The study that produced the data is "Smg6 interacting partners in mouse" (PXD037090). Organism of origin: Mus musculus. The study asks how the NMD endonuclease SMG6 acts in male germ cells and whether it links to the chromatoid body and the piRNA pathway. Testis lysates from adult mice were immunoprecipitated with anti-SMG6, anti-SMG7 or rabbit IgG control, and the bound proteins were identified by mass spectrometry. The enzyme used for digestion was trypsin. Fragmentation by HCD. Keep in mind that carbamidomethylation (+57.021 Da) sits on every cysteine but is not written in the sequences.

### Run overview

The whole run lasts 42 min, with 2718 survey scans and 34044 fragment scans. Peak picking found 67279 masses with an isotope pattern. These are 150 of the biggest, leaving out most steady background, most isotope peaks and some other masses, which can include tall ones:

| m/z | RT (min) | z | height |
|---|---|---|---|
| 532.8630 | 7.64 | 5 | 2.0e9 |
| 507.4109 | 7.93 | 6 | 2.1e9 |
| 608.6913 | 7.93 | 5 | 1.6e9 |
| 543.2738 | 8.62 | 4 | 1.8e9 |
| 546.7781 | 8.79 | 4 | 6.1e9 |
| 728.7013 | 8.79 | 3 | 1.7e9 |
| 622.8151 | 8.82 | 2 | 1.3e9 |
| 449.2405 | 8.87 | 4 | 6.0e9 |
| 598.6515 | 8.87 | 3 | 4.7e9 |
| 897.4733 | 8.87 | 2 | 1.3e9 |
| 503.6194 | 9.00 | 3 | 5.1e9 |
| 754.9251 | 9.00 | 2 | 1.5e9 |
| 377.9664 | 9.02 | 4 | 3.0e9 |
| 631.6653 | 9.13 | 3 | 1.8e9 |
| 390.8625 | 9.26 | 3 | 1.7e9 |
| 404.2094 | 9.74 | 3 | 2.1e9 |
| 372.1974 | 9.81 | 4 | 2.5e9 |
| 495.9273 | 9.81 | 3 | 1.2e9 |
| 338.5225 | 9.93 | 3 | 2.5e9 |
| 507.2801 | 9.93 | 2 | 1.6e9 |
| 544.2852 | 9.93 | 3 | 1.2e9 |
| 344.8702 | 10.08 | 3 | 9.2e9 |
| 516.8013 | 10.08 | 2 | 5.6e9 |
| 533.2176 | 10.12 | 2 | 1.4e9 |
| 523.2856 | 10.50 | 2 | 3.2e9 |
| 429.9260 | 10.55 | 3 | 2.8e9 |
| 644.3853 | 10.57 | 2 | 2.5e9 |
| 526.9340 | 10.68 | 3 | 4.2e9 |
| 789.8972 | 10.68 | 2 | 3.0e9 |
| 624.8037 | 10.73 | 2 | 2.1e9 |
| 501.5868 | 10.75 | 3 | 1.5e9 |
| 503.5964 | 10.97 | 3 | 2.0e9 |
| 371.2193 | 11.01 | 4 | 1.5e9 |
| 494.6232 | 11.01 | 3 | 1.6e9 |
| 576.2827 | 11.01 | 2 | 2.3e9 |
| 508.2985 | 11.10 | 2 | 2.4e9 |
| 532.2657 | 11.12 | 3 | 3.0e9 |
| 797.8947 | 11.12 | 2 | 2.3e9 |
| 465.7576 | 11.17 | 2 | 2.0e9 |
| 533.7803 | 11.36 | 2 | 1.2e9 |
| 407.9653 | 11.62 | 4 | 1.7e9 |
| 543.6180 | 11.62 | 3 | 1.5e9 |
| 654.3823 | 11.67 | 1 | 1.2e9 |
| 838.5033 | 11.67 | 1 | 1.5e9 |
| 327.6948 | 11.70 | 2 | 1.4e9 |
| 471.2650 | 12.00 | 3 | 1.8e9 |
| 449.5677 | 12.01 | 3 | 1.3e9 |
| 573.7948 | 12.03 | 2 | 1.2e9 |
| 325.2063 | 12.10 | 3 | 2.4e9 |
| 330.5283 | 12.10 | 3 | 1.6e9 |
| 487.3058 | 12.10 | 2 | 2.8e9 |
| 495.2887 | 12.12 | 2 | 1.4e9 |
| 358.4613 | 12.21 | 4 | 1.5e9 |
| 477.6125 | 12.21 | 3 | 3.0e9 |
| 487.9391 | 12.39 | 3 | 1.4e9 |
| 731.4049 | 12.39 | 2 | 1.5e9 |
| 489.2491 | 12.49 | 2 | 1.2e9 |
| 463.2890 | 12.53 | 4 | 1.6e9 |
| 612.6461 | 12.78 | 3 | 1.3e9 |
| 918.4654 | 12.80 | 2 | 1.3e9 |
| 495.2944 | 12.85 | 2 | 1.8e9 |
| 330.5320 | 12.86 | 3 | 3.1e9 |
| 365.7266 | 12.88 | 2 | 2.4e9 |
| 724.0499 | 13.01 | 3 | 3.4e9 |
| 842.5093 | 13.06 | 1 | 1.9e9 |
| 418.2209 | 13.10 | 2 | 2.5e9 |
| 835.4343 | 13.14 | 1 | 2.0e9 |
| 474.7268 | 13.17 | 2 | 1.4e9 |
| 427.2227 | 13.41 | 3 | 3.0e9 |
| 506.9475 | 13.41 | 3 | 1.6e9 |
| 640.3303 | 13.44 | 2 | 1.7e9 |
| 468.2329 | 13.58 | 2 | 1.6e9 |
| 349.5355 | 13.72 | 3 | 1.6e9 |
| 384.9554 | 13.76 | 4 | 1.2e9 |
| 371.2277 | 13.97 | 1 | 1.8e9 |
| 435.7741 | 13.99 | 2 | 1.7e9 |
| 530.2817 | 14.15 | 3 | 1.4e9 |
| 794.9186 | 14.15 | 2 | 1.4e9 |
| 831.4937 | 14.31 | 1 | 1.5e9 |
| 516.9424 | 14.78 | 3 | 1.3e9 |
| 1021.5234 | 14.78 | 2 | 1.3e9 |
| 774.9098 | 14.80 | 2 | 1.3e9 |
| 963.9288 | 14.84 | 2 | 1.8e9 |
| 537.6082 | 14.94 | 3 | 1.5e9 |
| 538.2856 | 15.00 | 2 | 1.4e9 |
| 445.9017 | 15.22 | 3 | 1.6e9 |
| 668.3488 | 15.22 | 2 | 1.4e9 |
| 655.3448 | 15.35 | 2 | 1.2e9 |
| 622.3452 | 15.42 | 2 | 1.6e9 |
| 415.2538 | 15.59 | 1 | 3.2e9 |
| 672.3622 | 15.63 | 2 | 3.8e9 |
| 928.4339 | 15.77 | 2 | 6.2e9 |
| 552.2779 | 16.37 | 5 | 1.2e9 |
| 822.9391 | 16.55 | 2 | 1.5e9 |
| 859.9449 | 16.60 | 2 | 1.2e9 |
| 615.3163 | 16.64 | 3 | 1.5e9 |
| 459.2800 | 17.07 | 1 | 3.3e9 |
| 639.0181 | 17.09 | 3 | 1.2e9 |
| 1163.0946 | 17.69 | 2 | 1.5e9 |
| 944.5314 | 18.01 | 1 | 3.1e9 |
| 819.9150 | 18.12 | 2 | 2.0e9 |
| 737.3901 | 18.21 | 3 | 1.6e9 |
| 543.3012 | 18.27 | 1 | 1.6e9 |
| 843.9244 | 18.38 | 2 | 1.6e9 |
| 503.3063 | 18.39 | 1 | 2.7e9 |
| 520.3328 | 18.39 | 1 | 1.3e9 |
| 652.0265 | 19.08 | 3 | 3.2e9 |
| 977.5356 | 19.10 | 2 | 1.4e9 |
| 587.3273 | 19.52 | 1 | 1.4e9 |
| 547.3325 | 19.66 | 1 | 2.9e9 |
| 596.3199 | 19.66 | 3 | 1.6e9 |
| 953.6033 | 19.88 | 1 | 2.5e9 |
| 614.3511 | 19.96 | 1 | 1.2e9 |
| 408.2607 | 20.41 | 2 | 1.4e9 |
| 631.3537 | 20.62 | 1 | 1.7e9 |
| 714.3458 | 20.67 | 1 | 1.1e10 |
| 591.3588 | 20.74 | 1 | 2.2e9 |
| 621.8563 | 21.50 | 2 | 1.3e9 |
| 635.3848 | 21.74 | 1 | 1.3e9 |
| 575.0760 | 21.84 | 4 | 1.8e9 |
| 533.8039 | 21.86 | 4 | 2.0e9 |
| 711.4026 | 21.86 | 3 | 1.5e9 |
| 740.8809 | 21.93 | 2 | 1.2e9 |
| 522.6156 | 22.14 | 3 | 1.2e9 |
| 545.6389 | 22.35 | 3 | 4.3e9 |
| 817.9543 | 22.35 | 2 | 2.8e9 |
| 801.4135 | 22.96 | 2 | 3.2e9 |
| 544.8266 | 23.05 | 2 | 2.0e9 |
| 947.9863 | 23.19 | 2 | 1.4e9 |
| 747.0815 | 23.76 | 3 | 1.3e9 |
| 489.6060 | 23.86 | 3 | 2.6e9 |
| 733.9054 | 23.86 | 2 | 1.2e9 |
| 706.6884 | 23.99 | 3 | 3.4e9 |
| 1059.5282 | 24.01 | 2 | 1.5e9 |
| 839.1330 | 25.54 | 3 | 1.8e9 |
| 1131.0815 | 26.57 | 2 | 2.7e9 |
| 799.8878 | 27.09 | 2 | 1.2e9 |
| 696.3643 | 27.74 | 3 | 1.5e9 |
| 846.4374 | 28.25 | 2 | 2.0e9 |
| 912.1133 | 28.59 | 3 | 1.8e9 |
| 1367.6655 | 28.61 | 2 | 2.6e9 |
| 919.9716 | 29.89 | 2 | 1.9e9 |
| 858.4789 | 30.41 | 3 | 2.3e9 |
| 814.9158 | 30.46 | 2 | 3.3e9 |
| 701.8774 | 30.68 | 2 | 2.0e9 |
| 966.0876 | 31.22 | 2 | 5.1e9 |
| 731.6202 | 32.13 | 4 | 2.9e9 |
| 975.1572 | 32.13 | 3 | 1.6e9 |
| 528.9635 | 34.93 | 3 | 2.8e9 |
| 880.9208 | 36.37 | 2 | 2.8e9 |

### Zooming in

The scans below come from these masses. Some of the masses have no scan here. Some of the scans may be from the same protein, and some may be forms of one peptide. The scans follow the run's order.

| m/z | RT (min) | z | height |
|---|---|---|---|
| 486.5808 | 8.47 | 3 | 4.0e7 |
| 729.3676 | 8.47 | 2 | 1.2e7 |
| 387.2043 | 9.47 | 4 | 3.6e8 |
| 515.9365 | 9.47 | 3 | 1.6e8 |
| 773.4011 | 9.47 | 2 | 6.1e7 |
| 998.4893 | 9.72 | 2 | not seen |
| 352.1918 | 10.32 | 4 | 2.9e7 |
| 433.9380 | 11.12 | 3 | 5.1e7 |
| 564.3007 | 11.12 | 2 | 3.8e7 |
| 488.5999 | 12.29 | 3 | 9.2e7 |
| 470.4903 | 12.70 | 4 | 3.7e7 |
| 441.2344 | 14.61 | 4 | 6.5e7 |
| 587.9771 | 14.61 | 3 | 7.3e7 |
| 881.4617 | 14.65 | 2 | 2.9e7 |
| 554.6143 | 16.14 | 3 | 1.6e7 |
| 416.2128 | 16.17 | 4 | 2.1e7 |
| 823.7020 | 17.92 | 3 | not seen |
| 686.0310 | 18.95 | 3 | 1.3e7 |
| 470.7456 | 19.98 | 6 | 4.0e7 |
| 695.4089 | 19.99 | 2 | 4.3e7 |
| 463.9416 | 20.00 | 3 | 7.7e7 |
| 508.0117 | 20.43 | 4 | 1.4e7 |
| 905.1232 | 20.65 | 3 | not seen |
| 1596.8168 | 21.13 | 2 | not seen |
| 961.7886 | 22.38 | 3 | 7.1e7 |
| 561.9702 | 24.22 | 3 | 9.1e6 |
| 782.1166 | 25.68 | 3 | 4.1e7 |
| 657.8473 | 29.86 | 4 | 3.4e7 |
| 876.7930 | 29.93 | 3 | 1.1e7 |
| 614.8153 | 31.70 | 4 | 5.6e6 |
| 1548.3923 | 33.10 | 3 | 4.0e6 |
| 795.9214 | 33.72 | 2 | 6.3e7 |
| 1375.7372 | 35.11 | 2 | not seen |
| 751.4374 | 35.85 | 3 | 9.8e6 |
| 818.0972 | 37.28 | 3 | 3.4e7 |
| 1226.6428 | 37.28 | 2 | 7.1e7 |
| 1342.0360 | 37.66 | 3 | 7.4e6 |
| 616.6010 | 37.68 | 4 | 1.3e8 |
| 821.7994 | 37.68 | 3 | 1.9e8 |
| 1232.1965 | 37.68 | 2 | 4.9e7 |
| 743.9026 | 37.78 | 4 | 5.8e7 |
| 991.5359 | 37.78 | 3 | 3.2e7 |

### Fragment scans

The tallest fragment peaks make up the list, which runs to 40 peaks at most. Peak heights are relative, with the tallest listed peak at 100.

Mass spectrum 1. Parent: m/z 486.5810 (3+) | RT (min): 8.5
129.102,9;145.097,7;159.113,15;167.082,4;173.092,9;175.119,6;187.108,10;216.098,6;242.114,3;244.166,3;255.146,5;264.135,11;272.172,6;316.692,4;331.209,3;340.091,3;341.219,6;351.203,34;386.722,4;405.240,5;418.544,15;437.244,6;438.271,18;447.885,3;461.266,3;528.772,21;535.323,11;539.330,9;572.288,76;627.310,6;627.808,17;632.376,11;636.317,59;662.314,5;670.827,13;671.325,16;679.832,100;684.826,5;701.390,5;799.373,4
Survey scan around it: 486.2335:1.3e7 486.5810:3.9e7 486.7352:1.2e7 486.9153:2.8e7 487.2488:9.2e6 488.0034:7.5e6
Candidate: VSQSSCNRPAVPR
Assignment confidence: 99%
Could also be: none
From: Predicted gene, 21928 (Gm21928, A0ABA7IXB9)
Identified fragments: a2+ = 159.113 | y1+ = 175.119 | b2+ = 187.108 | int(SQ) = 216.098 | y2-NH3+ = 255.146 | y2+ = 272.172 | y7++ = 405.240 | y9++ = 528.772 | y5+ = 539.330 | y10++ = 572.288 | y11-H2O++ = 627.310 | y11-NH3++ = 627.808 | y11++ = 636.317 | y12-H2O++ = 670.827 | y12-NH3++ = 671.325 | y12++ = 679.832

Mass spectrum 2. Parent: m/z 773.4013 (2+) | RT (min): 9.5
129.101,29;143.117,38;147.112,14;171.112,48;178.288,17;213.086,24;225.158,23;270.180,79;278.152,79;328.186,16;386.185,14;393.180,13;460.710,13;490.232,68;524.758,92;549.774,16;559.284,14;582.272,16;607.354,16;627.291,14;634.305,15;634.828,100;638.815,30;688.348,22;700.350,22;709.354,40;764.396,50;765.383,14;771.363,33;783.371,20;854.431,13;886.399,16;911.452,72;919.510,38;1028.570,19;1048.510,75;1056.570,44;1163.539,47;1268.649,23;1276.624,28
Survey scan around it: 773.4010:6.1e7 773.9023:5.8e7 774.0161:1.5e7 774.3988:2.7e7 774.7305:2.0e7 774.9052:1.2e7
Candidate: GLVLDHGARHPDMK
Assignment confidence: 99%
Could also be: none
From: T-complex protein 1 subunit zeta (Cct6a, P80317)
Identified fragments: y1-H2O+ = 129.101 | a2+ = 143.117 | y1+ = 147.112 | b2+ = 171.112 | int(PD) = 213.086 | b3+ = 270.180 | y2+ = 278.152 | int(VLD) = 328.186 | y3+ = 393.180 | y4+ = 490.232 | y9++ = 524.758 | y10++ = 582.272 | y5+ = 627.291 | b12++ = 634.828 | y11++ = 638.815 | y12++ = 688.348 | b13++ = 700.350 | precursor-H2O++ = 764.396 | y6-H2O+ = 765.383 | y7+ = 854.431 | y8+ = 911.452 | b9+ = 919.510 | a10+ = 1028.570 | y9+ = 1048.510 | b10+ = 1056.570 | y10+ = 1163.539 | b12+ = 1268.649 | y11+ = 1276.624

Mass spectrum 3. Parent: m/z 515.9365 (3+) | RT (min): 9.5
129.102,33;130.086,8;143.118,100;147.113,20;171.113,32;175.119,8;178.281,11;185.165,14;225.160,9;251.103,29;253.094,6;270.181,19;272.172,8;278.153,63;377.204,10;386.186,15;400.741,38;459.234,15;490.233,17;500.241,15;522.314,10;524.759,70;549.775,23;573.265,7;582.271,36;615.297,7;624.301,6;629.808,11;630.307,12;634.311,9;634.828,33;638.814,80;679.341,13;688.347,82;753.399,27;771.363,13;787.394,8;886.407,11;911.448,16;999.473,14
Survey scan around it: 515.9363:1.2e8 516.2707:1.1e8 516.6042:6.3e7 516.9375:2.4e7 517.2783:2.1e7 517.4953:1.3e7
Same neutral mass as scan 2, in a different charge state and at about the same time. Recurring here: scan 2's y1+, y2+, y4+, y8+, y9++, y10++, y11++ and y12++.
Candidate: GLVLDHGARHPDMK
Assignment confidence: 99%
Could also be: none
From: T-complex protein 1 subunit zeta (Cct6a, P80317)
Identified fragments: y1-H2O+ = 129.102 | y1-NH3+ = 130.086 | a2+ = 143.118 | y1+ = 147.113 | b2+ = 171.113 | int(DH) = 253.094 | b3+ = 270.181 | y2+ = 278.153 | y12+++ = 459.234 | y4+ = 490.233 | y9++ = 524.759 | y10-H2O++ = 573.265 | y10++ = 582.271 | y11-H2O++ = 629.808 | y11-NH3++ = 630.307 | b12++ = 634.828 | y11++ = 638.814 | y12-H2O++ = 679.341 | y12++ = 688.347 | y8+ = 911.448

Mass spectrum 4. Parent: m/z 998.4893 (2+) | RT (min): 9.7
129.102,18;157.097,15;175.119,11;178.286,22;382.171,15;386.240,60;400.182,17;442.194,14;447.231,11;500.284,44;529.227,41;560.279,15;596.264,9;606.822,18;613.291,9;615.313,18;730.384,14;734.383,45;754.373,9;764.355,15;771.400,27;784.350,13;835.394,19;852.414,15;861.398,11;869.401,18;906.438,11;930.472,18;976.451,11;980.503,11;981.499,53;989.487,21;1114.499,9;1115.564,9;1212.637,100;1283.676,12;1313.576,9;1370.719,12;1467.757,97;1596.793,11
Candidate: SPSQEPSAPGKAEAVGEQAR
Assignment confidence: 99%
Could also be: none
From: Eukaryotic translation initiation factor 3 subunit B (Eif3b, Q8JZQ9)
Identified fragments: a2+ = 157.097 | y1+ = 175.119 | b4-H2O+ = 382.171 | b4+ = 400.182 | int(PSQE) = 442.194 | b5+ = 529.227 | y5+ = 560.279 | y12++ = 606.822 | y7+ = 730.384 | y15++ = 734.383 | b8+ = 784.350 | y18++ = 906.438 | y9+ = 930.472 | precursor-H2O++ = 989.487 | y12+ = 1212.637 | y13+ = 1283.676 | y14+ = 1370.719 | y15+ = 1467.757 | y16+ = 1596.793

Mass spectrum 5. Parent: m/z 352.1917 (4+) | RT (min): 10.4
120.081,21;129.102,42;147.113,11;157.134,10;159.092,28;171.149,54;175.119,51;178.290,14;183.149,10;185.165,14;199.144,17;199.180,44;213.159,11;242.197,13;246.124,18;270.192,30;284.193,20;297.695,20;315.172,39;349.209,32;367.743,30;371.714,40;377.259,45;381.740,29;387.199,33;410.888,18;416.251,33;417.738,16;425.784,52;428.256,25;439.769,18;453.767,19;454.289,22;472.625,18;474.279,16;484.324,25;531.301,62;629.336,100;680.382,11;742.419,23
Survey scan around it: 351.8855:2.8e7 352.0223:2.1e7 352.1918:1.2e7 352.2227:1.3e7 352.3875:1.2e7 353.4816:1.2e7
Candidate: ASWNLHPRPTAR
Assignment confidence: 90%
Could also be: none
From: Predicted gene, 21928 (Gm21928, A0ABA7IXB9)
Identified fragments: imm. W = 159.092 | y1+ = 175.119 | y6++ = 349.209 | y7++ = 417.738 | y8++ = 474.279 | y9++ = 531.301 | y6-NH3+ = 680.382

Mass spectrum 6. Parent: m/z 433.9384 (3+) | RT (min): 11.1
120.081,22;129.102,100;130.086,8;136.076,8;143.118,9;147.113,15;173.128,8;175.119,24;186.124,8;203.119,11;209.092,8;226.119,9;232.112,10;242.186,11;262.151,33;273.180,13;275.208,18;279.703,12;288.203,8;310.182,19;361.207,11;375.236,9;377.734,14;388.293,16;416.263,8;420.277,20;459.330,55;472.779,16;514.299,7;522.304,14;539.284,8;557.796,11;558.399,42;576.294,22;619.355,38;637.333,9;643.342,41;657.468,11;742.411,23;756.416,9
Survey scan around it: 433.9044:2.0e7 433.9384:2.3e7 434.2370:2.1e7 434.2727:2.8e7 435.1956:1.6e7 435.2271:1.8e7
Candidate: NKLTGEVVALKK
Assignment confidence: 99%
Could also be: none
From: Cyclin-dependent kinase 2 (Cdk2, P97377)
Identified fragments: y1-H2O+ = 129.102 | y1-NH3+ = 130.086 | y1+ = 147.113 | b2-NH3+ = 226.119 | y2+ = 275.208 | y5++ = 279.703 | y3+ = 388.293 | y4+ = 459.330 | b5+ = 514.299 | y5+ = 558.399 | b6+ = 643.342 | y6+ = 657.468 | b7+ = 742.411

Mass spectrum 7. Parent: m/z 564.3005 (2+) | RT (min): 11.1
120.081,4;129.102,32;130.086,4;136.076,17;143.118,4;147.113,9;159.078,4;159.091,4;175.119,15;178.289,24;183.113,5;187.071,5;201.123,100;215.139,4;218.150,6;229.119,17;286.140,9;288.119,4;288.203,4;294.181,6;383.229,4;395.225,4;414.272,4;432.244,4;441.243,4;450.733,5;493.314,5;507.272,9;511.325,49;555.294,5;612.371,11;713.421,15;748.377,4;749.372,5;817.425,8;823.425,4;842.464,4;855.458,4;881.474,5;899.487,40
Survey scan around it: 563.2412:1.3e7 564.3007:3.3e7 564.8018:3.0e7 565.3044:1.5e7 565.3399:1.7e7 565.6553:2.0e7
Candidate: DIGETTPPVAK
Assignment confidence: 99%
Could also be: none
From: Testis-specific gene A8 protein (Tsga8, Q9JJL0)
Identified fragments: y1-H2O+ = 129.102 | y1-NH3+ = 130.086 | y1+ = 147.113 | int(GE-CO) = 159.078 | int(GE) = 187.071 | a2+ = 201.123 | y2+ = 218.150 | b2+ = 229.119 | b3+ = 286.140 | int(GET) = 288.119 | int(PPV) = 294.181 | y4+ = 414.272 | y9-H2O++ = 441.243 | y5+ = 511.325 | precursor-H2O++ = 555.294 | y6+ = 612.371 | y7+ = 713.421 | y8+ = 842.464 | y9-H2O+ = 881.474 | y9+ = 899.487

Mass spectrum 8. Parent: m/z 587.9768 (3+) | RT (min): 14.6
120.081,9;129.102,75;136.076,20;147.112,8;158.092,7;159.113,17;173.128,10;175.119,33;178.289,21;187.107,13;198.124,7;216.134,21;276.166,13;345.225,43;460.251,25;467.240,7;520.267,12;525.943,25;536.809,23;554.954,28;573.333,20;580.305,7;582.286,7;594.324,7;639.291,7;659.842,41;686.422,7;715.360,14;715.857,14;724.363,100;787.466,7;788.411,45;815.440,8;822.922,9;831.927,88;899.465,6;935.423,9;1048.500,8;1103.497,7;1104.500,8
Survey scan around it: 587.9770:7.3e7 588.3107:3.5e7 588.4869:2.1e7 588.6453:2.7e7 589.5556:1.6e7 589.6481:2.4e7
Candidate: VSKEMDRETLIDVAR
Assignment confidence: 99%
Could also be: none
From: T-complex protein 1 subunit zeta (Cct6a, P80317)
Identified fragments: y1-NH3+ = 158.092 | a2+ = 159.113 | y1+ = 175.119 | b2+ = 187.107 | int(SK-H2O) = 198.124 | int(SK) = 216.134 | y3+ = 345.225 | y4+ = 460.251 | y13+++ = 525.943 | y9++ = 536.809 | y14+++ = 554.954 | y5+ = 573.333 | y10++ = 594.324 | y11++ = 659.842 | y6+ = 686.422 | y12-H2O++ = 715.360 | y12-NH3++ = 715.857 | y12++ = 724.363 | y7+ = 787.466 | y13++ = 788.411 | y14-H2O++ = 822.922 | y14++ = 831.927

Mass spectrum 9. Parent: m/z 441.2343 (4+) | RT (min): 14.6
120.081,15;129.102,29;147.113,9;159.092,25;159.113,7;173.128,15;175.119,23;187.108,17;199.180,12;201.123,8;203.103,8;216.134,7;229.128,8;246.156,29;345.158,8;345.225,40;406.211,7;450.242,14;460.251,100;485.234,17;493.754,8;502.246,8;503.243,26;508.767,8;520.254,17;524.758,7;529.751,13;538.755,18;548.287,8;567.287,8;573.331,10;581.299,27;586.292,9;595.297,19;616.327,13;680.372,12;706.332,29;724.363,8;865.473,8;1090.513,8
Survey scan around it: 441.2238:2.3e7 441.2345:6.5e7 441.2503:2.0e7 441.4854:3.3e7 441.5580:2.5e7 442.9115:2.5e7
Same neutral mass as scan 8, in a different charge state and at about the same time. The peaks in common include that scan's b2+, y1+, y3+, y4+, y5+ and y12++.
Candidate: VSKEMDRETLIDVAR
Assignment confidence: 99%
Could also be: none
From: T-complex protein 1 subunit zeta (Cct6a, P80317)
Identified fragments: a2+ = 159.113 | y1+ = 175.119 | b2+ = 187.108 | int(SK) = 216.134 | y2-NH3+ = 229.128 | y2+ = 246.156 | y3+ = 345.225 | y8-NH3++ = 450.242 | y4+ = 460.251 | b9-H2O++ = 529.751 | b9++ = 538.755 | y5+ = 573.331 | b10-H2O++ = 586.292 | b10++ = 595.297 | y12++ = 724.363

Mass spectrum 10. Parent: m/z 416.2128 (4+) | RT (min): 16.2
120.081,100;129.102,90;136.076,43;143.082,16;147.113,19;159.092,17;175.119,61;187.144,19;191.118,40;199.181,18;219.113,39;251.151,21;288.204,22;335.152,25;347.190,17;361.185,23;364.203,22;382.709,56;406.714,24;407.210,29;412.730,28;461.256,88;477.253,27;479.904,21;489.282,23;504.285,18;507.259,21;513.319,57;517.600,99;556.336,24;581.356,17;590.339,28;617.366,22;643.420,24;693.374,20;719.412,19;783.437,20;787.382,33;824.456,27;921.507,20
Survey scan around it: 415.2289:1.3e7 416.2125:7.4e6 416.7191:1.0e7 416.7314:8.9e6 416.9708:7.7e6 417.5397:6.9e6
Candidate: AACKFYPPHILCGK
Assignment confidence: 99%
Could also be: none
From: Testis-specific gene A8 protein (Tsga8, Q9JJL0)
Identified fragments: imm. F = 120.081 | y1-H2O+ = 129.102 | imm. Y = 136.076 | b2+ = 143.082 | y1+ = 147.113 | y6++ = 364.203 | y7++ = 412.730 | y8++ = 461.256 | y4+ = 477.253 | y12+++ = 507.259 | y5+ = 590.339 | y7+ = 824.456 | y8+ = 921.507

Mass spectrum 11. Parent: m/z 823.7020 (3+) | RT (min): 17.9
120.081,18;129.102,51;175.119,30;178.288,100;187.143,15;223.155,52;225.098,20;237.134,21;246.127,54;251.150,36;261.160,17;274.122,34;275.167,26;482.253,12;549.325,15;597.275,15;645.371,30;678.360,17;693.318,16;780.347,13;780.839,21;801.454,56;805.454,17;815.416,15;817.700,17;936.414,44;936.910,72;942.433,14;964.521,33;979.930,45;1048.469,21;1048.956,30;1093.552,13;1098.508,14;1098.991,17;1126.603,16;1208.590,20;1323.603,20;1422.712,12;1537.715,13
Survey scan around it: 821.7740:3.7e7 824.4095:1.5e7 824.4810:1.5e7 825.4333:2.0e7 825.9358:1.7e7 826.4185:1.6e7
Candidate: CIVHSPTNPGFMTCSDDFRAR picked at isotope +1
Assignment confidence: 90%
Could also be: none
From: Cleavage stimulation factor subunit 1 (Cstf1, Q99LC2)
Identified fragments: imm. F = 120.081 | y1+ = 175.119 | a2+ = 246.127 | b2+ = 274.122 | y4++ = 275.167 | y4+ = 549.325 | b5+ = 597.275 | y13++ = 780.347 | precursor-NH3+++ = 817.700 | y16++ = 936.414 | y16++ isotope = 936.910 | y17++ = 979.930 | y18++ = 1048.469 | b12-H2O+ = 1323.603

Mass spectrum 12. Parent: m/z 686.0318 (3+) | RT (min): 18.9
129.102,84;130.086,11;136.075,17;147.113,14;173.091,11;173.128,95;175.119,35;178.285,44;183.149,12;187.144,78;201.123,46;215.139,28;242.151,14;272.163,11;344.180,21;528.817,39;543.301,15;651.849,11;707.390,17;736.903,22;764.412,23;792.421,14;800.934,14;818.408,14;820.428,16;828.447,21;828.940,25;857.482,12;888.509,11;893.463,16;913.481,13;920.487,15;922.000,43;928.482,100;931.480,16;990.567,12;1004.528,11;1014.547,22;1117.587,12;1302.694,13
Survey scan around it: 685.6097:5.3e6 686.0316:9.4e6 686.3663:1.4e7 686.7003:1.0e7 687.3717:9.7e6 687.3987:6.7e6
Candidate: TVAEQNLEDTRQQLLAAR
Assignment confidence: 90%
Could also be: none
From: Golgin subfamily A member 1 (Golga1, Q9CW79)
Identified fragments: a2+ = 173.128 | y1+ = 175.119 | b2+ = 201.123 | b3+ = 272.163 | y9++ = 528.817 | y12++ = 707.390 | y13++ = 764.412 | y14++ = 828.447 | y16++ = 928.482

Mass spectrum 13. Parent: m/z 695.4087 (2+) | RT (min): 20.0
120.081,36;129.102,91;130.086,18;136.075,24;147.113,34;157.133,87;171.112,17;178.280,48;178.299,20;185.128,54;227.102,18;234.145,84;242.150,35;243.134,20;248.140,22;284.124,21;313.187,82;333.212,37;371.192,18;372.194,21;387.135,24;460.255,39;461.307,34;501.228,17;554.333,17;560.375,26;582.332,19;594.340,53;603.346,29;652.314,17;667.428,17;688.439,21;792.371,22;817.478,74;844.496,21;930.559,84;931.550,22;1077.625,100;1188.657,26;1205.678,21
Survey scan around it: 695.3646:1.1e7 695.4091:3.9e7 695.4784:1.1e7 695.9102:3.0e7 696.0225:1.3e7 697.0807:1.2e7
Candidate: ALQFLEQVKVSK
Assignment confidence: 99%
Could also be: none
From: T-complex protein 1 subunit zeta (Cct6a, P80317)
Identified fragments: imm. F = 120.081 | y1-H2O+ = 129.102 | y1-NH3+ = 130.086 | y1+ = 147.113 | a2+ = 157.133 | b2+ = 185.128 | y2+ = 234.145 | int(LQ) = 242.150 | int(LE) = 243.134 | b3+ = 313.187 | y3+ = 333.212 | int(LEQ) = 371.192 | b4+ = 460.255 | y4+ = 461.307 | y5+ = 560.375 | y10-H2O++ = 594.340 | y10++ = 603.346 | y6+ = 688.439 | y7+ = 817.478 | y8+ = 930.559 | y9+ = 1077.625 | y10-NH3+ = 1188.657 | y10+ = 1205.678

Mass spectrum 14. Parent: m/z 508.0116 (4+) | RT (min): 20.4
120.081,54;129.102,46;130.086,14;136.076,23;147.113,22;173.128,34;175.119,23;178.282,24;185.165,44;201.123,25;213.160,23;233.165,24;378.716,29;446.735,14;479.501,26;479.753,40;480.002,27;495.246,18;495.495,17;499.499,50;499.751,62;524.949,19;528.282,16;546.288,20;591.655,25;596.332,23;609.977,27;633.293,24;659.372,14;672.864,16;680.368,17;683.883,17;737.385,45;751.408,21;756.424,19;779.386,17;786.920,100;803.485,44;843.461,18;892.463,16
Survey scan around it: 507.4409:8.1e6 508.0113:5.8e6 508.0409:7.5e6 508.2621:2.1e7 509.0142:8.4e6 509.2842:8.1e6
Candidate: NPDARPNASTLLNHSFFK
Assignment confidence: 60%
Could also be: none
From: STE20-related kinase adapter protein alpha (Strada, Q3UUJ4), if the peptide is right
Identified fragments: imm. F = 120.081 | y1-H2O+ = 129.102 | y1-NH3+ = 130.086 | y1+ = 147.113 | y7++ = 446.735 | y17++++ = 479.501 | y17++++ isotope = 479.753 | y17++++ 2nd isotope = 480.002 | y4+ = 528.282 | y6+ = 779.386 | y7+ = 892.463

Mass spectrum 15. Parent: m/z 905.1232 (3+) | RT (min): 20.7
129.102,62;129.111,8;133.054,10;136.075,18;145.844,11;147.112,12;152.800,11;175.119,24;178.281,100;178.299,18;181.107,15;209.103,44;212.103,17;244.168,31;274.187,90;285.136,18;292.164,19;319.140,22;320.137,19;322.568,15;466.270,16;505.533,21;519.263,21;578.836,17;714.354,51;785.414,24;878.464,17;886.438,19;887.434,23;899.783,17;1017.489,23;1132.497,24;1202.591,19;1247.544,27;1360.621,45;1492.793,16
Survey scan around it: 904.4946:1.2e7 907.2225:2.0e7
Candidate: HAEKAPTNIVYKIDDMTAPPMDVR picked at isotope +1
Assignment confidence: 90%
Could also be: none
From: Replication protein A 32 kDa subunit (Rpa2, Q62193)
Identified fragments: imm. Y = 136.075 | y1+ = 175.119 | a2+ = 181.107 | b2+ = 209.103 | y2+ = 274.187 | int(YK) = 292.164 | b3-H2O+ = 320.137 | b5-H2O+ = 519.263 | y6+ = 714.354 | y8+ = 886.438 | y8+ isotope = 887.434 | y9+ = 1017.489 | y10+ = 1132.497 | y11+ = 1247.544 | y12+ = 1360.621

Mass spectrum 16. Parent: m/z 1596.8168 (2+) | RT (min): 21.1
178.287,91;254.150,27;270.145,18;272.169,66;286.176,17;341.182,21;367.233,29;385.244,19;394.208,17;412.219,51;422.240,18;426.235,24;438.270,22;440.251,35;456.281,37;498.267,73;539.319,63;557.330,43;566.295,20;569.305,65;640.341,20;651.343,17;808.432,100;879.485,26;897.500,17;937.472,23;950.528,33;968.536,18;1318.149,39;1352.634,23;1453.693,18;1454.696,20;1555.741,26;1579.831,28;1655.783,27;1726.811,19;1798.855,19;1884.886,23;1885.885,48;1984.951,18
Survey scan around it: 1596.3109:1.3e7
Candidate: AVTIATPATAAPAAVSAATTTSAQEEPAAAPEPR picked at isotope +2
Assignment confidence: 90%
Could also be: none
From: Serine/arginine repetitive matrix protein 1 (Srrm1, Q52KI8)
Identified fragments: b3-H2O+ = 254.150 | int(ATP) = 270.145 | y2+ = 272.169 | int(TIA) = 286.176 | int(ATPA) = 341.182 | b4-H2O+ = 367.233 | b4+ = 385.244 | int(PATAA) = 412.219 | int(PAAVS) = 426.235 | b5-H2O+ = 438.270 | b5+ = 456.281 | y4+ = 498.267 | b6-H2O+ = 539.319 | b6+ = 557.330 | y5+ = 569.305 | y6+ = 640.341 | y8+ = 808.432 | b10-H2O+ = 879.485 | b10+ = 897.500 | y9+ = 937.472 | b11-H2O+ = 950.528 | b11+ = 968.536 | y13+ = 1352.634 | y14+ = 1453.693 | y14+ isotope = 1454.696 | y16+ = 1655.783 | y17+ = 1726.811 | y19+ = 1884.886 | y19+ isotope = 1885.885

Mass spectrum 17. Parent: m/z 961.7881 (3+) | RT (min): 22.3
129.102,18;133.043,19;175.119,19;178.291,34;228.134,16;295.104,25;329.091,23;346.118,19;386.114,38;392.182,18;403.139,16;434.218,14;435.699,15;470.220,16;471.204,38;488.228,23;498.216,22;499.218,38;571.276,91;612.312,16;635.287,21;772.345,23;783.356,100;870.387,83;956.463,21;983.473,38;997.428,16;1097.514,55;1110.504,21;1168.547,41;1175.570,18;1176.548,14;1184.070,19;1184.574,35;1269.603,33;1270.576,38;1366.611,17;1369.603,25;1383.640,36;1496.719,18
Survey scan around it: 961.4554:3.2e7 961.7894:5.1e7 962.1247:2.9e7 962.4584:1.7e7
Candidate: no confident match
Part of the spectrum fits: QGCGIPTHYICVLNTANLSPDHMQR/3 at m/z 961.45, with y1+ = 175.119 | b3+ = 346.118 | b4+ = 403.139 | y3+ = 434.218 | y4+ = 571.276 | y6+ = 783.356 | y7+ = 870.387 | y8+ = 983.473 | y9+ = 1097.514 | y10+ = 1168.547 | y11+ = 1269.603 | y12+ = 1383.640 | y13+ = 1496.719

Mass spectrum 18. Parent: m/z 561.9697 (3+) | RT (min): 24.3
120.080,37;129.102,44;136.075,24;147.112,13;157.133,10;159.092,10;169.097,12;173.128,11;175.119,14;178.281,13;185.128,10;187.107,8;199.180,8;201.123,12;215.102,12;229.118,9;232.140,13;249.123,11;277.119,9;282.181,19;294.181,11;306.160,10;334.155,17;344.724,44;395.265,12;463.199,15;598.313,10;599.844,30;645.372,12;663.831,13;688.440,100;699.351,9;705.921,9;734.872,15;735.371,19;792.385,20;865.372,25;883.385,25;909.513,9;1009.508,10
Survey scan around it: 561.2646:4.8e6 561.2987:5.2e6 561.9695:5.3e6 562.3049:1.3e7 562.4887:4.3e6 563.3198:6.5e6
Candidate: GTGKYDSSSLPALLFK
Assignment confidence: 90%
Could also be: none
From: Centromere protein U (Cenpu, Q8C4M7)
Identified fragments: imm. F = 120.080 | y1-H2O+ = 129.102 | imm. Y = 136.075 | y1+ = 147.112 | int(LPA) = 282.181 | y2+ = 294.181 | y6++ = 344.724 | int(LPAL) = 395.265 | y6+ = 688.440 | b9-H2O+ = 865.372 | b9+ = 883.385

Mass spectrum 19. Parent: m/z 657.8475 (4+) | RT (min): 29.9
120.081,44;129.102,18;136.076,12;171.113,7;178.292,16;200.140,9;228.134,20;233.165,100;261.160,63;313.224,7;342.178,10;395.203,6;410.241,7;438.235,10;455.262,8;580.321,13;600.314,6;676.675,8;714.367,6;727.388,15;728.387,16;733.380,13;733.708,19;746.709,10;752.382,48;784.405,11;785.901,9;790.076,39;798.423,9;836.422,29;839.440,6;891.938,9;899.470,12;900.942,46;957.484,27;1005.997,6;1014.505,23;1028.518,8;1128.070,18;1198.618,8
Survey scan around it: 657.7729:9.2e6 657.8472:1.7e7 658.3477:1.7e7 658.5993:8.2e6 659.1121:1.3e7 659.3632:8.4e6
Candidate: LFIGGLNTETN[+0.9840]EKALEAVFGKYGR
Assignment confidence: 70%
Could also be: LFIGGLN[+0.9840]TETNEKALEAVFGKYGR (5%)
Positional isomers that this scan does not fully resolve.
From: RNA binding motif protein, X-linked-like-1 (Rbmxl1, Q91VM5) (or a close relative), if the peptide is right
Identified fragments, taking the likeliest candidate: imm. F = 120.081 | imm. Y = 136.076 | int(IG) = 171.113 | int(KA) = 200.140 | int(LN) = 228.134 | a2+ = 233.165 | b2+ = 261.160 | int(KAL) = 313.224 | int(GGLN) = 342.178 | y3+ = 395.203 | y5+ = 580.321 | y18+++ = 676.675 | y19+++ = 714.367 | y6+ = 727.388 | y20+++ = 733.380 | y20+++ isotope = 733.708 | y21+++ = 752.382 | y22+++ = 790.076 | y17++ = 957.484 | y18-NH3++ = 1005.997 | y18++ = 1014.505 | y21++ = 1128.070

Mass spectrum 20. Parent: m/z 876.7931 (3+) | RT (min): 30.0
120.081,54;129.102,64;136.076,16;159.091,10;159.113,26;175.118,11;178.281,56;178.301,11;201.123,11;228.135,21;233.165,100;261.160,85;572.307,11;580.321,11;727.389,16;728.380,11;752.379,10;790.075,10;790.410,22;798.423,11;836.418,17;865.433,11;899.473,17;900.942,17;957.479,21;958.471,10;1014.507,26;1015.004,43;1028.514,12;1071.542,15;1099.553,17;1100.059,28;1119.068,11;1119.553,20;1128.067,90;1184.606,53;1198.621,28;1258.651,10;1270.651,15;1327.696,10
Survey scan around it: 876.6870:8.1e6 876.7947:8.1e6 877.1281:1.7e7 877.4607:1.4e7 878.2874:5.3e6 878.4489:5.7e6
Candidate: LFIGGLNTETN[+0.9840]EKALEAVFGKYGR
Assignment confidence: 70%
Could also be: none
From: RNA binding motif protein, X-linked-like-1 (Rbmxl1, Q91VM5) (or a close relative), if the peptide is right
Identified fragments: imm. F = 120.081 | imm. Y = 136.076 | y1+ = 175.118 | int(LN) = 228.135 | a2+ = 233.165 | b2+ = 261.160 | y5+ = 580.321 | y6+ = 727.389 | y21+++ = 752.379 | y22+++ = 790.075 | y22+++ isotope = 790.410 | y17++ = 957.479 | y18++ = 1014.507 | y18++ isotope = 1015.004 | y20++ = 1099.553 | y20++ isotope = 1100.059 | y21-H2O++ = 1119.068 | y21-NH3++ = 1119.553 | y21++ = 1128.067 | y22++ = 1184.606

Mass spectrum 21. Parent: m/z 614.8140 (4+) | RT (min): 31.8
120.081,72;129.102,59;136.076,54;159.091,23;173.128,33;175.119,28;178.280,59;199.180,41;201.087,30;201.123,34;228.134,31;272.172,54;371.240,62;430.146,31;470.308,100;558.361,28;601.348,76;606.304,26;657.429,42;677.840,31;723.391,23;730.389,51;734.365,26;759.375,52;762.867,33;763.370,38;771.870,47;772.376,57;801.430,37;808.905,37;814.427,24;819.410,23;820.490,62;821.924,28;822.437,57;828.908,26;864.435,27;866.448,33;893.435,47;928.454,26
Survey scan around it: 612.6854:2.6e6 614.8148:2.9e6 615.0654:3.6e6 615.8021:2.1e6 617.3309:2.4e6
Candidate: LNHNDWIKQYETLAEMVVPR
Assignment confidence: 99%
Could also be: none
From: V-type proton ATPase subunit C 1 (Atp6v1c1, Q9Z1G3)
Identified fragments: imm. Y = 136.076 | imm. W = 159.091 | y1+ = 175.119 | int(AE) = 201.087 | b2+ = 228.134 | y2+ = 272.172 | y3+ = 371.240 | y4+ = 470.308 | y5+ = 601.348 | y6+ = 730.389 | b12-H2O++ = 762.867 | b12-H2O++ isotope = 763.370 | b12++ = 771.870 | b12++ isotope = 772.376 | y7+ = 801.430 | b13-H2O++ = 819.410 | b7+ = 893.435 | b15++ = 928.454

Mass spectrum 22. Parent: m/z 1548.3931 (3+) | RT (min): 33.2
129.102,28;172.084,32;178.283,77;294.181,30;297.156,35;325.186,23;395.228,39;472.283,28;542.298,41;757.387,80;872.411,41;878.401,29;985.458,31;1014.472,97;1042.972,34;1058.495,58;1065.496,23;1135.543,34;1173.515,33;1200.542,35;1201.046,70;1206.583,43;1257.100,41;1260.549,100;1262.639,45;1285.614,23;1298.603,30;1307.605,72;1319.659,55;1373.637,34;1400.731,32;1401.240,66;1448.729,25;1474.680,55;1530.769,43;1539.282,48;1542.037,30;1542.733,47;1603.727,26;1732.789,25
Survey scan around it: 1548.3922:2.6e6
Candidate: GLATFCLDKEALKDEYDDLSDLTPAQQETLSDWDSQFTFK picked at isotope +2
Assignment confidence: 99%
Could also be: none
From: Membrane-associated progesterone receptor component 1 (Pgrmc1, O55022)
Identified fragments: y1-H2O+ = 129.102 | y2+ = 294.181 | int(PAQ) = 297.156 | b4-H2O+ = 325.186 | y3+ = 395.228 | y4+ = 542.298 | y6+ = 757.387 | y7+ = 872.411 | b8+ = 878.401 | b17++ = 985.458 | y17++ = 1014.472 | b18++ = 1042.972 | y8+ = 1058.495 | b10+ = 1135.543 | y9+ = 1173.515 | b21++ = 1200.542 | b21++ isotope = 1201.046 | b11+ = 1206.583 | b22++ = 1257.100 | y10+ = 1260.549 | b23-H2O++ = 1298.603 | b23++ = 1307.605 | b12+ = 1319.659 | y11+ = 1373.637 | y12+ = 1474.680 | precursor-NH3+++ = 1542.037 | y13+ = 1603.727

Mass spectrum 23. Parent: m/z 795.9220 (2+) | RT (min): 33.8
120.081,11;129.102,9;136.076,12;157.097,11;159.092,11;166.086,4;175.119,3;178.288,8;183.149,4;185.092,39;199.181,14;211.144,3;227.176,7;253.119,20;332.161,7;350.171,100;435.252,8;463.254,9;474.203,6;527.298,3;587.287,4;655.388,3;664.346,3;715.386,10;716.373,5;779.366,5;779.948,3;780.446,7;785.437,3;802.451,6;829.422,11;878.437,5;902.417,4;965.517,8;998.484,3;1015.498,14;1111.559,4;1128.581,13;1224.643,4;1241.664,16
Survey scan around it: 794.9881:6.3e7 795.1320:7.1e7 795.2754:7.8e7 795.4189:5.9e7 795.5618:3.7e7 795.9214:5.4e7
Candidate: ILWNKFYYLPSF
Assignment confidence: 99%
Could also be: none
From: Isoform 2 of Histone H2B type 1-P (Hist1h2bp, Q8CGP2-2)
Identified fragments: imm. F = 120.081 | imm. Y = 136.076 | int(PS-CO) = 157.097 | imm. W = 159.092 | y1+ = 166.086 | int(LP-CO) = 183.149 | int(PS) = 185.092 | a2+ = 199.181 | int(LP) = 211.144 | b2+ = 227.176 | y2+ = 253.119 | y3-H2O+ = 332.161 | y3+ = 350.171 | y4+ = 463.254 | int(FYY) = 474.203 | b4+ = 527.298 | int(FYYL) = 587.287 | b5+ = 655.388 | b6-NH3+ = 785.437 | b6+ = 802.451 | b7+ = 965.517 | b8-NH3+ = 1111.559 | b8+ = 1128.581 | b9-NH3+ = 1224.643 | b9+ = 1241.664

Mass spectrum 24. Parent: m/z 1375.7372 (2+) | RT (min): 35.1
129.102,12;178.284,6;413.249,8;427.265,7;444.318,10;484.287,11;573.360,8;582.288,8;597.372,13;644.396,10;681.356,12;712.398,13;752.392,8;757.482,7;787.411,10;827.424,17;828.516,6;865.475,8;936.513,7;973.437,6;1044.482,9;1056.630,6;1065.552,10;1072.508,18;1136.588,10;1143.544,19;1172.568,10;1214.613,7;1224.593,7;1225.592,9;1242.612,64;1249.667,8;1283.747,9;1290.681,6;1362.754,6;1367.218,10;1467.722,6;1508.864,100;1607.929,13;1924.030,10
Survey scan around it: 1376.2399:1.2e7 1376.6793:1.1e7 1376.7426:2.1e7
Candidate: AVKNAIDDGCVVPGAGAVEVALAEALIK
Assignment confidence: 99%
Could also be: none
From: T-complex protein 1 subunit zeta (Cct6a, P80317)
Identified fragments: y1-H2O+ = 129.102 | b4+ = 413.249 | int(KNAI) = 427.265 | y4+ = 444.318 | b5+ = 484.287 | y5+ = 573.360 | b6+ = 597.372 | y6+ = 644.396 | b7+ = 712.398 | y7+ = 757.482 | b8+ = 827.424 | y8+ = 828.516 | b10+ = 1044.482 | y10+ = 1056.630 | b11+ = 1143.544 | a12+ = 1214.613 | b12-H2O+ = 1224.593 | b12-NH3+ = 1225.592 | b12+ = 1242.612 | y13+ = 1283.747 | y26++ = 1290.681 | precursor-NH3++ = 1367.218 | b15+ = 1467.722 | y16+ = 1508.864 | y17+ = 1607.929

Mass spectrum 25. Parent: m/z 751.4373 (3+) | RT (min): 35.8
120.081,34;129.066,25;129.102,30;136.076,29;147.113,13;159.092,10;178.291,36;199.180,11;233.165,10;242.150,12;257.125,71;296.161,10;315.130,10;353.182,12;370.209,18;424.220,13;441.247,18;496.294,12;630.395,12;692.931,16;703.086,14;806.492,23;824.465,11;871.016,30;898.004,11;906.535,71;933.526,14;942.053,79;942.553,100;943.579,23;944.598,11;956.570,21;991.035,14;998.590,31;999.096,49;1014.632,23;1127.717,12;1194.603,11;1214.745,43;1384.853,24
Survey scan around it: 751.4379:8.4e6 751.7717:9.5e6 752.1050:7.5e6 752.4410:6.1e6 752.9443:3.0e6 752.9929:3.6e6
Candidate: GAQLAAENLGISLASLLLNKGAK
Assignment confidence: 99%
Could also be: none
From: Porphobilinogen deaminase (Hmbs, P22907)
Identified fragments: b2+ = 129.066 | y1-H2O+ = 129.102 | y1+ = 147.113 | int(QL) = 242.150 | b3+ = 257.125 | int(AEN) = 315.130 | b4-NH3+ = 353.182 | b4+ = 370.209 | b5-NH3+ = 424.220 | b5+ = 441.247 | y6+ = 630.395 | y14++ = 692.931 | y16++ = 806.492 | y17++ = 871.016 | y18++ = 906.535 | y19++ = 942.053 | y19++ isotope = 942.553 | y20++ = 998.590 | y20++ isotope = 999.096 | y10+ = 1014.632 | y11+ = 1127.717 | y12+ = 1214.745 | y14+ = 1384.853

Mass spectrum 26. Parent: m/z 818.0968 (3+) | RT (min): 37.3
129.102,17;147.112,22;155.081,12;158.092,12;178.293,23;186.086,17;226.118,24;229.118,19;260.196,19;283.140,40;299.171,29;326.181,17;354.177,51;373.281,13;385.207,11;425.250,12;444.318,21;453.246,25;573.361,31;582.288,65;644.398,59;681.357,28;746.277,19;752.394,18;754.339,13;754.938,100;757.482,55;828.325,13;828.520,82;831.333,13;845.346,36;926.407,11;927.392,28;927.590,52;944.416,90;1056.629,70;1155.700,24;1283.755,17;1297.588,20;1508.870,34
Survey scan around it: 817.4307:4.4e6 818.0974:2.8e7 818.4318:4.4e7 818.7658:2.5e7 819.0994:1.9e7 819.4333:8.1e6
Against scan 24, the neutral mass is about 298.19 Da lighter. Shared peaks include scan 24's y4+, y5+, y6+, y7+, y8+, y10+, y13+ and y16+. Shifted by that mass: that scan's b10+ to 746.277 (b7+ here), b11+ to 845.346 (b8+ here), b12+ to 944.416 (b9+ here).
Candidate: NAIDDGCVVPGAGAVEVALAEALIK
Assignment confidence: 99%
Could also be: none
From: T-complex protein 1 subunit zeta (Cct6a, P80317)
Identified fragments: y1-H2O+ = 129.102 | y1+ = 147.112 | int(PG) = 155.081 | a2+ = 158.092 | b2+ = 186.086 | int(PGA) = 226.118 | int(ID) = 229.118 | y2+ = 260.196 | int(PGAG) = 283.140 | b3+ = 299.171 | int(PGAGA) = 354.177 | y3+ = 373.281 | int(ALAE) = 385.207 | y4+ = 444.318 | int(PGAGAV) = 453.246 | y5+ = 573.361 | y6+ = 644.398 | b7+ = 746.277 | y16++ = 754.938 | y7+ = 757.482 | b8-NH3+ = 828.325 | y8+ = 828.520 | b8+ = 845.346 | b9-H2O+ = 926.407 | b9-NH3+ = 927.392 | y9+ = 927.590 | b9+ = 944.416 | y10+ = 1056.629 | y11+ = 1155.700 | y13+ = 1283.755 | b14+ = 1297.588 | y16+ = 1508.870

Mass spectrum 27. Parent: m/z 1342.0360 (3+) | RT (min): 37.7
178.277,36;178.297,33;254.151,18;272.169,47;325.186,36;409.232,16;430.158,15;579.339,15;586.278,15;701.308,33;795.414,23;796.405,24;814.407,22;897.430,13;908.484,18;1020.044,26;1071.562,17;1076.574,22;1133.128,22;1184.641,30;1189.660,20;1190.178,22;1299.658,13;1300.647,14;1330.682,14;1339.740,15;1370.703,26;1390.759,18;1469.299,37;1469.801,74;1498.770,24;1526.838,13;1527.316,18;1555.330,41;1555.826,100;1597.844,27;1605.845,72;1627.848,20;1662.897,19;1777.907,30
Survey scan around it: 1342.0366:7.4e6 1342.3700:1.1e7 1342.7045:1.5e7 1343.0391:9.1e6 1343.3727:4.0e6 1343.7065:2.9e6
Candidate: VATAQDDITGDGTTSNVLIIGELLKQADLYISEGLHPR
Assignment confidence: 99%
Could also be: none
From: T-complex protein 1 subunit zeta (Cct6a, P80317)
Identified fragments: b3-H2O+ = 254.151 | y2+ = 272.169 | b4-H2O+ = 325.186 | y3+ = 409.232 | int(AQDD) = 430.158 | y5+ = 579.339 | b6+ = 586.278 | b7+ = 701.308 | y7+ = 795.414 | b8+ = 814.407 | b9-H2O+ = 897.430 | y8+ = 908.484 | y18++ = 1020.044 | y9+ = 1071.562 | y19++ = 1076.574 | y20++ = 1133.128 | y10+ = 1184.641 | y21++ = 1189.660 | y11+ = 1299.658 | y24++ = 1339.740 | y12+ = 1370.703 | y27++ = 1469.299 | y27++ isotope = 1469.801 | y13+ = 1498.770 | y28++ = 1526.838 | y29++ = 1555.330 | y29++ isotope = 1555.826 | y30++ = 1605.845

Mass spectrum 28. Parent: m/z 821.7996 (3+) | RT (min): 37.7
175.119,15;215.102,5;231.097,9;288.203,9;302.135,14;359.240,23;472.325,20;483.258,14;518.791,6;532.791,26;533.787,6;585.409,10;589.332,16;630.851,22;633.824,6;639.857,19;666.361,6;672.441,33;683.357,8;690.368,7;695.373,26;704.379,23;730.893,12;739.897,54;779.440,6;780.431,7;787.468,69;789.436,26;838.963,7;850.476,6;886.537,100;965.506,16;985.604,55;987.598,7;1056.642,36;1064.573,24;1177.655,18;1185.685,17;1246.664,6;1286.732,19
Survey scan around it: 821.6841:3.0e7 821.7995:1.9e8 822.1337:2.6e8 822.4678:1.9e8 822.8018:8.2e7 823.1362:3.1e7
Candidate: TKVHAELADVLTEAVVDSILAIR
Assignment confidence: 99%
Could also be: none
From: T-complex protein 1 subunit zeta (Cct6a, P80317)
Identified fragments: y1+ = 175.119 | int(DV) = 215.102 | int(TE) = 231.097 | y2+ = 288.203 | int(TEA) = 302.135 | y3+ = 359.240 | y4+ = 472.325 | b9++ = 483.258 | b10++ = 532.791 | y5+ = 585.409 | b11++ = 589.332 | b12-H2O++ = 630.851 | b12++ = 639.857 | b6+ = 666.361 | y6+ = 672.441 | b13-H2O++ = 695.373 | b13++ = 704.379 | b14-H2O++ = 730.893 | b14++ = 739.897 | b7+ = 779.440 | b15-H2O++ = 780.431 | y7+ = 787.468 | b15++ = 789.436 | b16++ = 838.963 | b8+ = 850.476 | y8+ = 886.537 | b9+ = 965.506 | y9+ = 985.604 | y10+ = 1056.642 | b10+ = 1064.573 | b11+ = 1177.655 | y11+ = 1185.685 | y12+ = 1286.732

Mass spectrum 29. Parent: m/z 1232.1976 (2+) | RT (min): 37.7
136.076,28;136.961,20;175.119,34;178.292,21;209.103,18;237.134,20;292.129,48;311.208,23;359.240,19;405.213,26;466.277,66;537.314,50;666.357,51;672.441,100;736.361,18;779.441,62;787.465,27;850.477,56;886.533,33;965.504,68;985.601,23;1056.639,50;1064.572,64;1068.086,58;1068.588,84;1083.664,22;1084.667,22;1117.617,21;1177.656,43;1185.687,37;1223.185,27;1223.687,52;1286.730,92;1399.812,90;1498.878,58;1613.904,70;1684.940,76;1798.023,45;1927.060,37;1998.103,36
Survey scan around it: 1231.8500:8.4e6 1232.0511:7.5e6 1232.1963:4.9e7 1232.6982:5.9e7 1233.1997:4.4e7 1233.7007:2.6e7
Same neutral mass as scan 28, in a different charge state and at about the same time. Recurring here: that scan's y3+, y6+, y7+, y8+, y9+, y10+, y11+ and y12+.
Candidate: TKVHAELADVLTEAVVDSILAIR
Assignment confidence: 99%
Could also be: none
From: T-complex protein 1 subunit zeta (Cct6a, P80317)
Identified fragments: y1+ = 175.119 | int(HA) = 209.103 | int(VH) = 237.134 | b3-H2O+ = 311.208 | y3+ = 359.240 | b4+ = 466.277 | b5+ = 537.314 | b6+ = 666.357 | y6+ = 672.441 | b7+ = 779.441 | y7+ = 787.465 | b8+ = 850.477 | y8+ = 886.533 | b9+ = 965.504 | y9+ = 985.601 | y10+ = 1056.639 | b10+ = 1064.572 | y20++ = 1068.086 | y20++ isotope = 1068.588 | y21++ = 1117.617 | b11+ = 1177.656 | y11+ = 1185.687 | precursor-H2O++ = 1223.185 | precursor-NH3++ = 1223.687 | y12+ = 1286.730 | y13+ = 1399.812 | y14+ = 1498.878 | y15+ = 1613.904 | y16+ = 1684.940 | y17+ = 1798.023 | y18+ = 1927.060 | y19+ = 1998.103

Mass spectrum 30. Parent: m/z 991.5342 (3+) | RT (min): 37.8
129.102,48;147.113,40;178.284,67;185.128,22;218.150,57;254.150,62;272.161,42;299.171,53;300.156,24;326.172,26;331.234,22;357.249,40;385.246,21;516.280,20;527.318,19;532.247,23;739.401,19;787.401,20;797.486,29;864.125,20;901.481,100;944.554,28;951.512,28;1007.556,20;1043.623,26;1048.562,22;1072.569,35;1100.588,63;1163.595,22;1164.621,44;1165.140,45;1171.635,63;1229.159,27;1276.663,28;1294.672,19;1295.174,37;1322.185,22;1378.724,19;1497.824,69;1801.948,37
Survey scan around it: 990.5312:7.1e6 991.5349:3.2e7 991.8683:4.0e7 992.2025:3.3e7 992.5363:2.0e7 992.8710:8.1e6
Candidate: LSAIMEKGELVPLDTVLDMLRDAMLAK
Assignment confidence: 99%
Could also be: none
From: Adenylate kinase isoenzyme 1 (Ak1, Q9R0Y5)
Identified fragments: y1-H2O+ = 129.102 | y1+ = 147.113 | y2+ = 218.150 | b3-H2O+ = 254.150 | b3+ = 272.161 | int(GEL) = 300.156 | int(PLD) = 326.172 | y3+ = 331.234 | a4+ = 357.249 | b4+ = 385.246 | b5+ = 516.280 | y7-NH3+ = 787.401 | y16++ = 901.481 | y18++ = 1007.556 | y9+ = 1048.562 | b10+ = 1072.569 | y20++ = 1100.588 | y10+ = 1163.595 | y21++ = 1164.621 | b11+ = 1171.635 | y22++ = 1229.159 | y11+ = 1276.663 | y23++ = 1294.672 | y23++ isotope = 1295.174 | y16+ = 1801.948
Likely co-fragmented peptide: AINWPEDIVFPALDILR/2 at m/z 991.54, with b2+ = 185.128 | b3+ = 299.171 | y7+ = 797.486 | y8+ = 944.554 | y9+ = 1043.623 | y13+ = 1497.824

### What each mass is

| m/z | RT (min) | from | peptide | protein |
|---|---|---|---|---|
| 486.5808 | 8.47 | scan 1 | VSQSSCNRPAVPR | Predicted gene, 21928 (A0ABA7IXB9) |
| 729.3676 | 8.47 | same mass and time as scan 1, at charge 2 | VSQSSCNRPAVPR | Predicted gene, 21928 (A0ABA7IXB9) |
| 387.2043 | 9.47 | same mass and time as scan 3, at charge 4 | GLVLDHGARHPDMK | Cct6a |
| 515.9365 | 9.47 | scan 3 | GLVLDHGARHPDMK | Cct6a |
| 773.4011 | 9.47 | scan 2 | GLVLDHGARHPDMK | Cct6a |
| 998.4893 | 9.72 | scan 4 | SPSQEPSAPGKAEAVGEQAR | Eif3b |
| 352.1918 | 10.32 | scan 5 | ASWNLHPRPTAR | Predicted gene, 21928 (A0ABA7IXB9) |
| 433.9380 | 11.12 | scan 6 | NKLTGEVVALKK | Cdk2 |
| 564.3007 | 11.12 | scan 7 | DIGETTPPVAK | Tsga8 |
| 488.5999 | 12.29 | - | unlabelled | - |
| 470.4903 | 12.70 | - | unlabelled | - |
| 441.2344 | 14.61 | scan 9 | VSKEMDRETLIDVAR | Cct6a |
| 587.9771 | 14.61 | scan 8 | VSKEMDRETLIDVAR | Cct6a |
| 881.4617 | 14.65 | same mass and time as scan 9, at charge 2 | VSKEMDRETLIDVAR | Cct6a |
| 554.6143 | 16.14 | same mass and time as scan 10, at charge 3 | AACKFYPPHILCGK | Tsga8 |
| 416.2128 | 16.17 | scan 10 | AACKFYPPHILCGK | Tsga8 |
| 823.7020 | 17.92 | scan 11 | CIVHSPTNPGFMTCSDDFRAR picked at isotope +1 | Cstf1 |
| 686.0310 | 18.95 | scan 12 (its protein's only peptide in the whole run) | TVAEQNLEDTRQQLLAAR | Golga1 (rests on one peptide) |
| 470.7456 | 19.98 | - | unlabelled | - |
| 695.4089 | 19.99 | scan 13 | ALQFLEQVKVSK | Cct6a |
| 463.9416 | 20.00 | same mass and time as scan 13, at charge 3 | ALQFLEQVKVSK | Cct6a |
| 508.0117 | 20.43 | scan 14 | NPDARPNASTLLNHSFFK (uncertain) | Strada, if the peptide is right |
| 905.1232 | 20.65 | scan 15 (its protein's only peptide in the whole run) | HAEKAPTNIVYKIDDMTAPPMDVR picked at isotope +1 | Rpa2 (rests on one peptide) |
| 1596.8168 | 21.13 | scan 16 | AVTIATPATAAPAAVSAATTTSAQEEPAAAPEPR picked at isotope +2 | Srrm1 |
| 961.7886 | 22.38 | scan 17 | unlabelled | - |
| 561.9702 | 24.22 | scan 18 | GTGKYDSSSLPALLFK | Cenpu |
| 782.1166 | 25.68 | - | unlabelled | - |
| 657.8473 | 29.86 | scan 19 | LFIGGLNTETN[+0.9840]EKALEAVFGKYGR (uncertain) | Rbmxl1 (or a close relative), if the peptide is right |
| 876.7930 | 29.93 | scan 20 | LFIGGLNTETN[+0.9840]EKALEAVFGKYGR (uncertain) | Rbmxl1 (or a close relative), if the peptide is right |
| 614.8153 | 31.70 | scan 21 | LNHNDWIKQYETLAEMVVPR | Atp6v1c1 |
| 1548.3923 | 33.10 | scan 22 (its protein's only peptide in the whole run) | GLATFCLDKEALKDEYDDLSDLTPAQQETLSDWDSQFTFK picked at isotope +2 | Pgrmc1 (rests on one peptide) |
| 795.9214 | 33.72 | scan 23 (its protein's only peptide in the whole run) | ILWNKFYYLPSF | Hist1h2bp (rests on one peptide) |
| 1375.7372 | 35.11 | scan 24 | AVKNAIDDGCVVPGAGAVEVALAEALIK | Cct6a |
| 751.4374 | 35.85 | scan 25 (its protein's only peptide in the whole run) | GAQLAAENLGISLASLLLNKGAK | Hmbs (rests on one peptide) |
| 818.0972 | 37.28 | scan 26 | NAIDDGCVVPGAGAVEVALAEALIK | Cct6a |
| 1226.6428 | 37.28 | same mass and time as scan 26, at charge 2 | NAIDDGCVVPGAGAVEVALAEALIK | Cct6a |
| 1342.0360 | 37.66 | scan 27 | VATAQDDITGDGTTSNVLIIGELLKQADLYISEGLHPR | Cct6a |
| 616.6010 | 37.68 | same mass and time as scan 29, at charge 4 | TKVHAELADVLTEAVVDSILAIR | Cct6a |
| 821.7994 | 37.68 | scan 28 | TKVHAELADVLTEAVVDSILAIR | Cct6a |
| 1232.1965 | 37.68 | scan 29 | TKVHAELADVLTEAVVDSILAIR | Cct6a |
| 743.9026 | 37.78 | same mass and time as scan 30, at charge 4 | LSAIMEKGELVPLDTVLDMLRDAMLAK | Ak1 |
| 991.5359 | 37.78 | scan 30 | LSAIMEKGELVPLDTVLDMLRDAMLAK | Ak1 |

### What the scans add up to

- Scans 1 and 5: 2 peptides of Predicted gene, 21928 (Gm21928, A0ABA7IXB9). These scans cover residues 247-258 and 398-410 of its 413 residues.
- Scans 2, 3, 8, 9, 13, 24, 26, 27, 28 and 29: 7 peptides of T-complex protein 1 subunit zeta (Cct6a, P80317). These scans cover residues 80-117, 130-153, 158-180, 209-222 and 397-424 of its 531 residues.
- Scans 7 and 10: 2 peptides of Testis-specific gene A8 protein (Tsga8, Q9JJL0). These scans cover residues 23-36 and 57-67 of its 238 residues.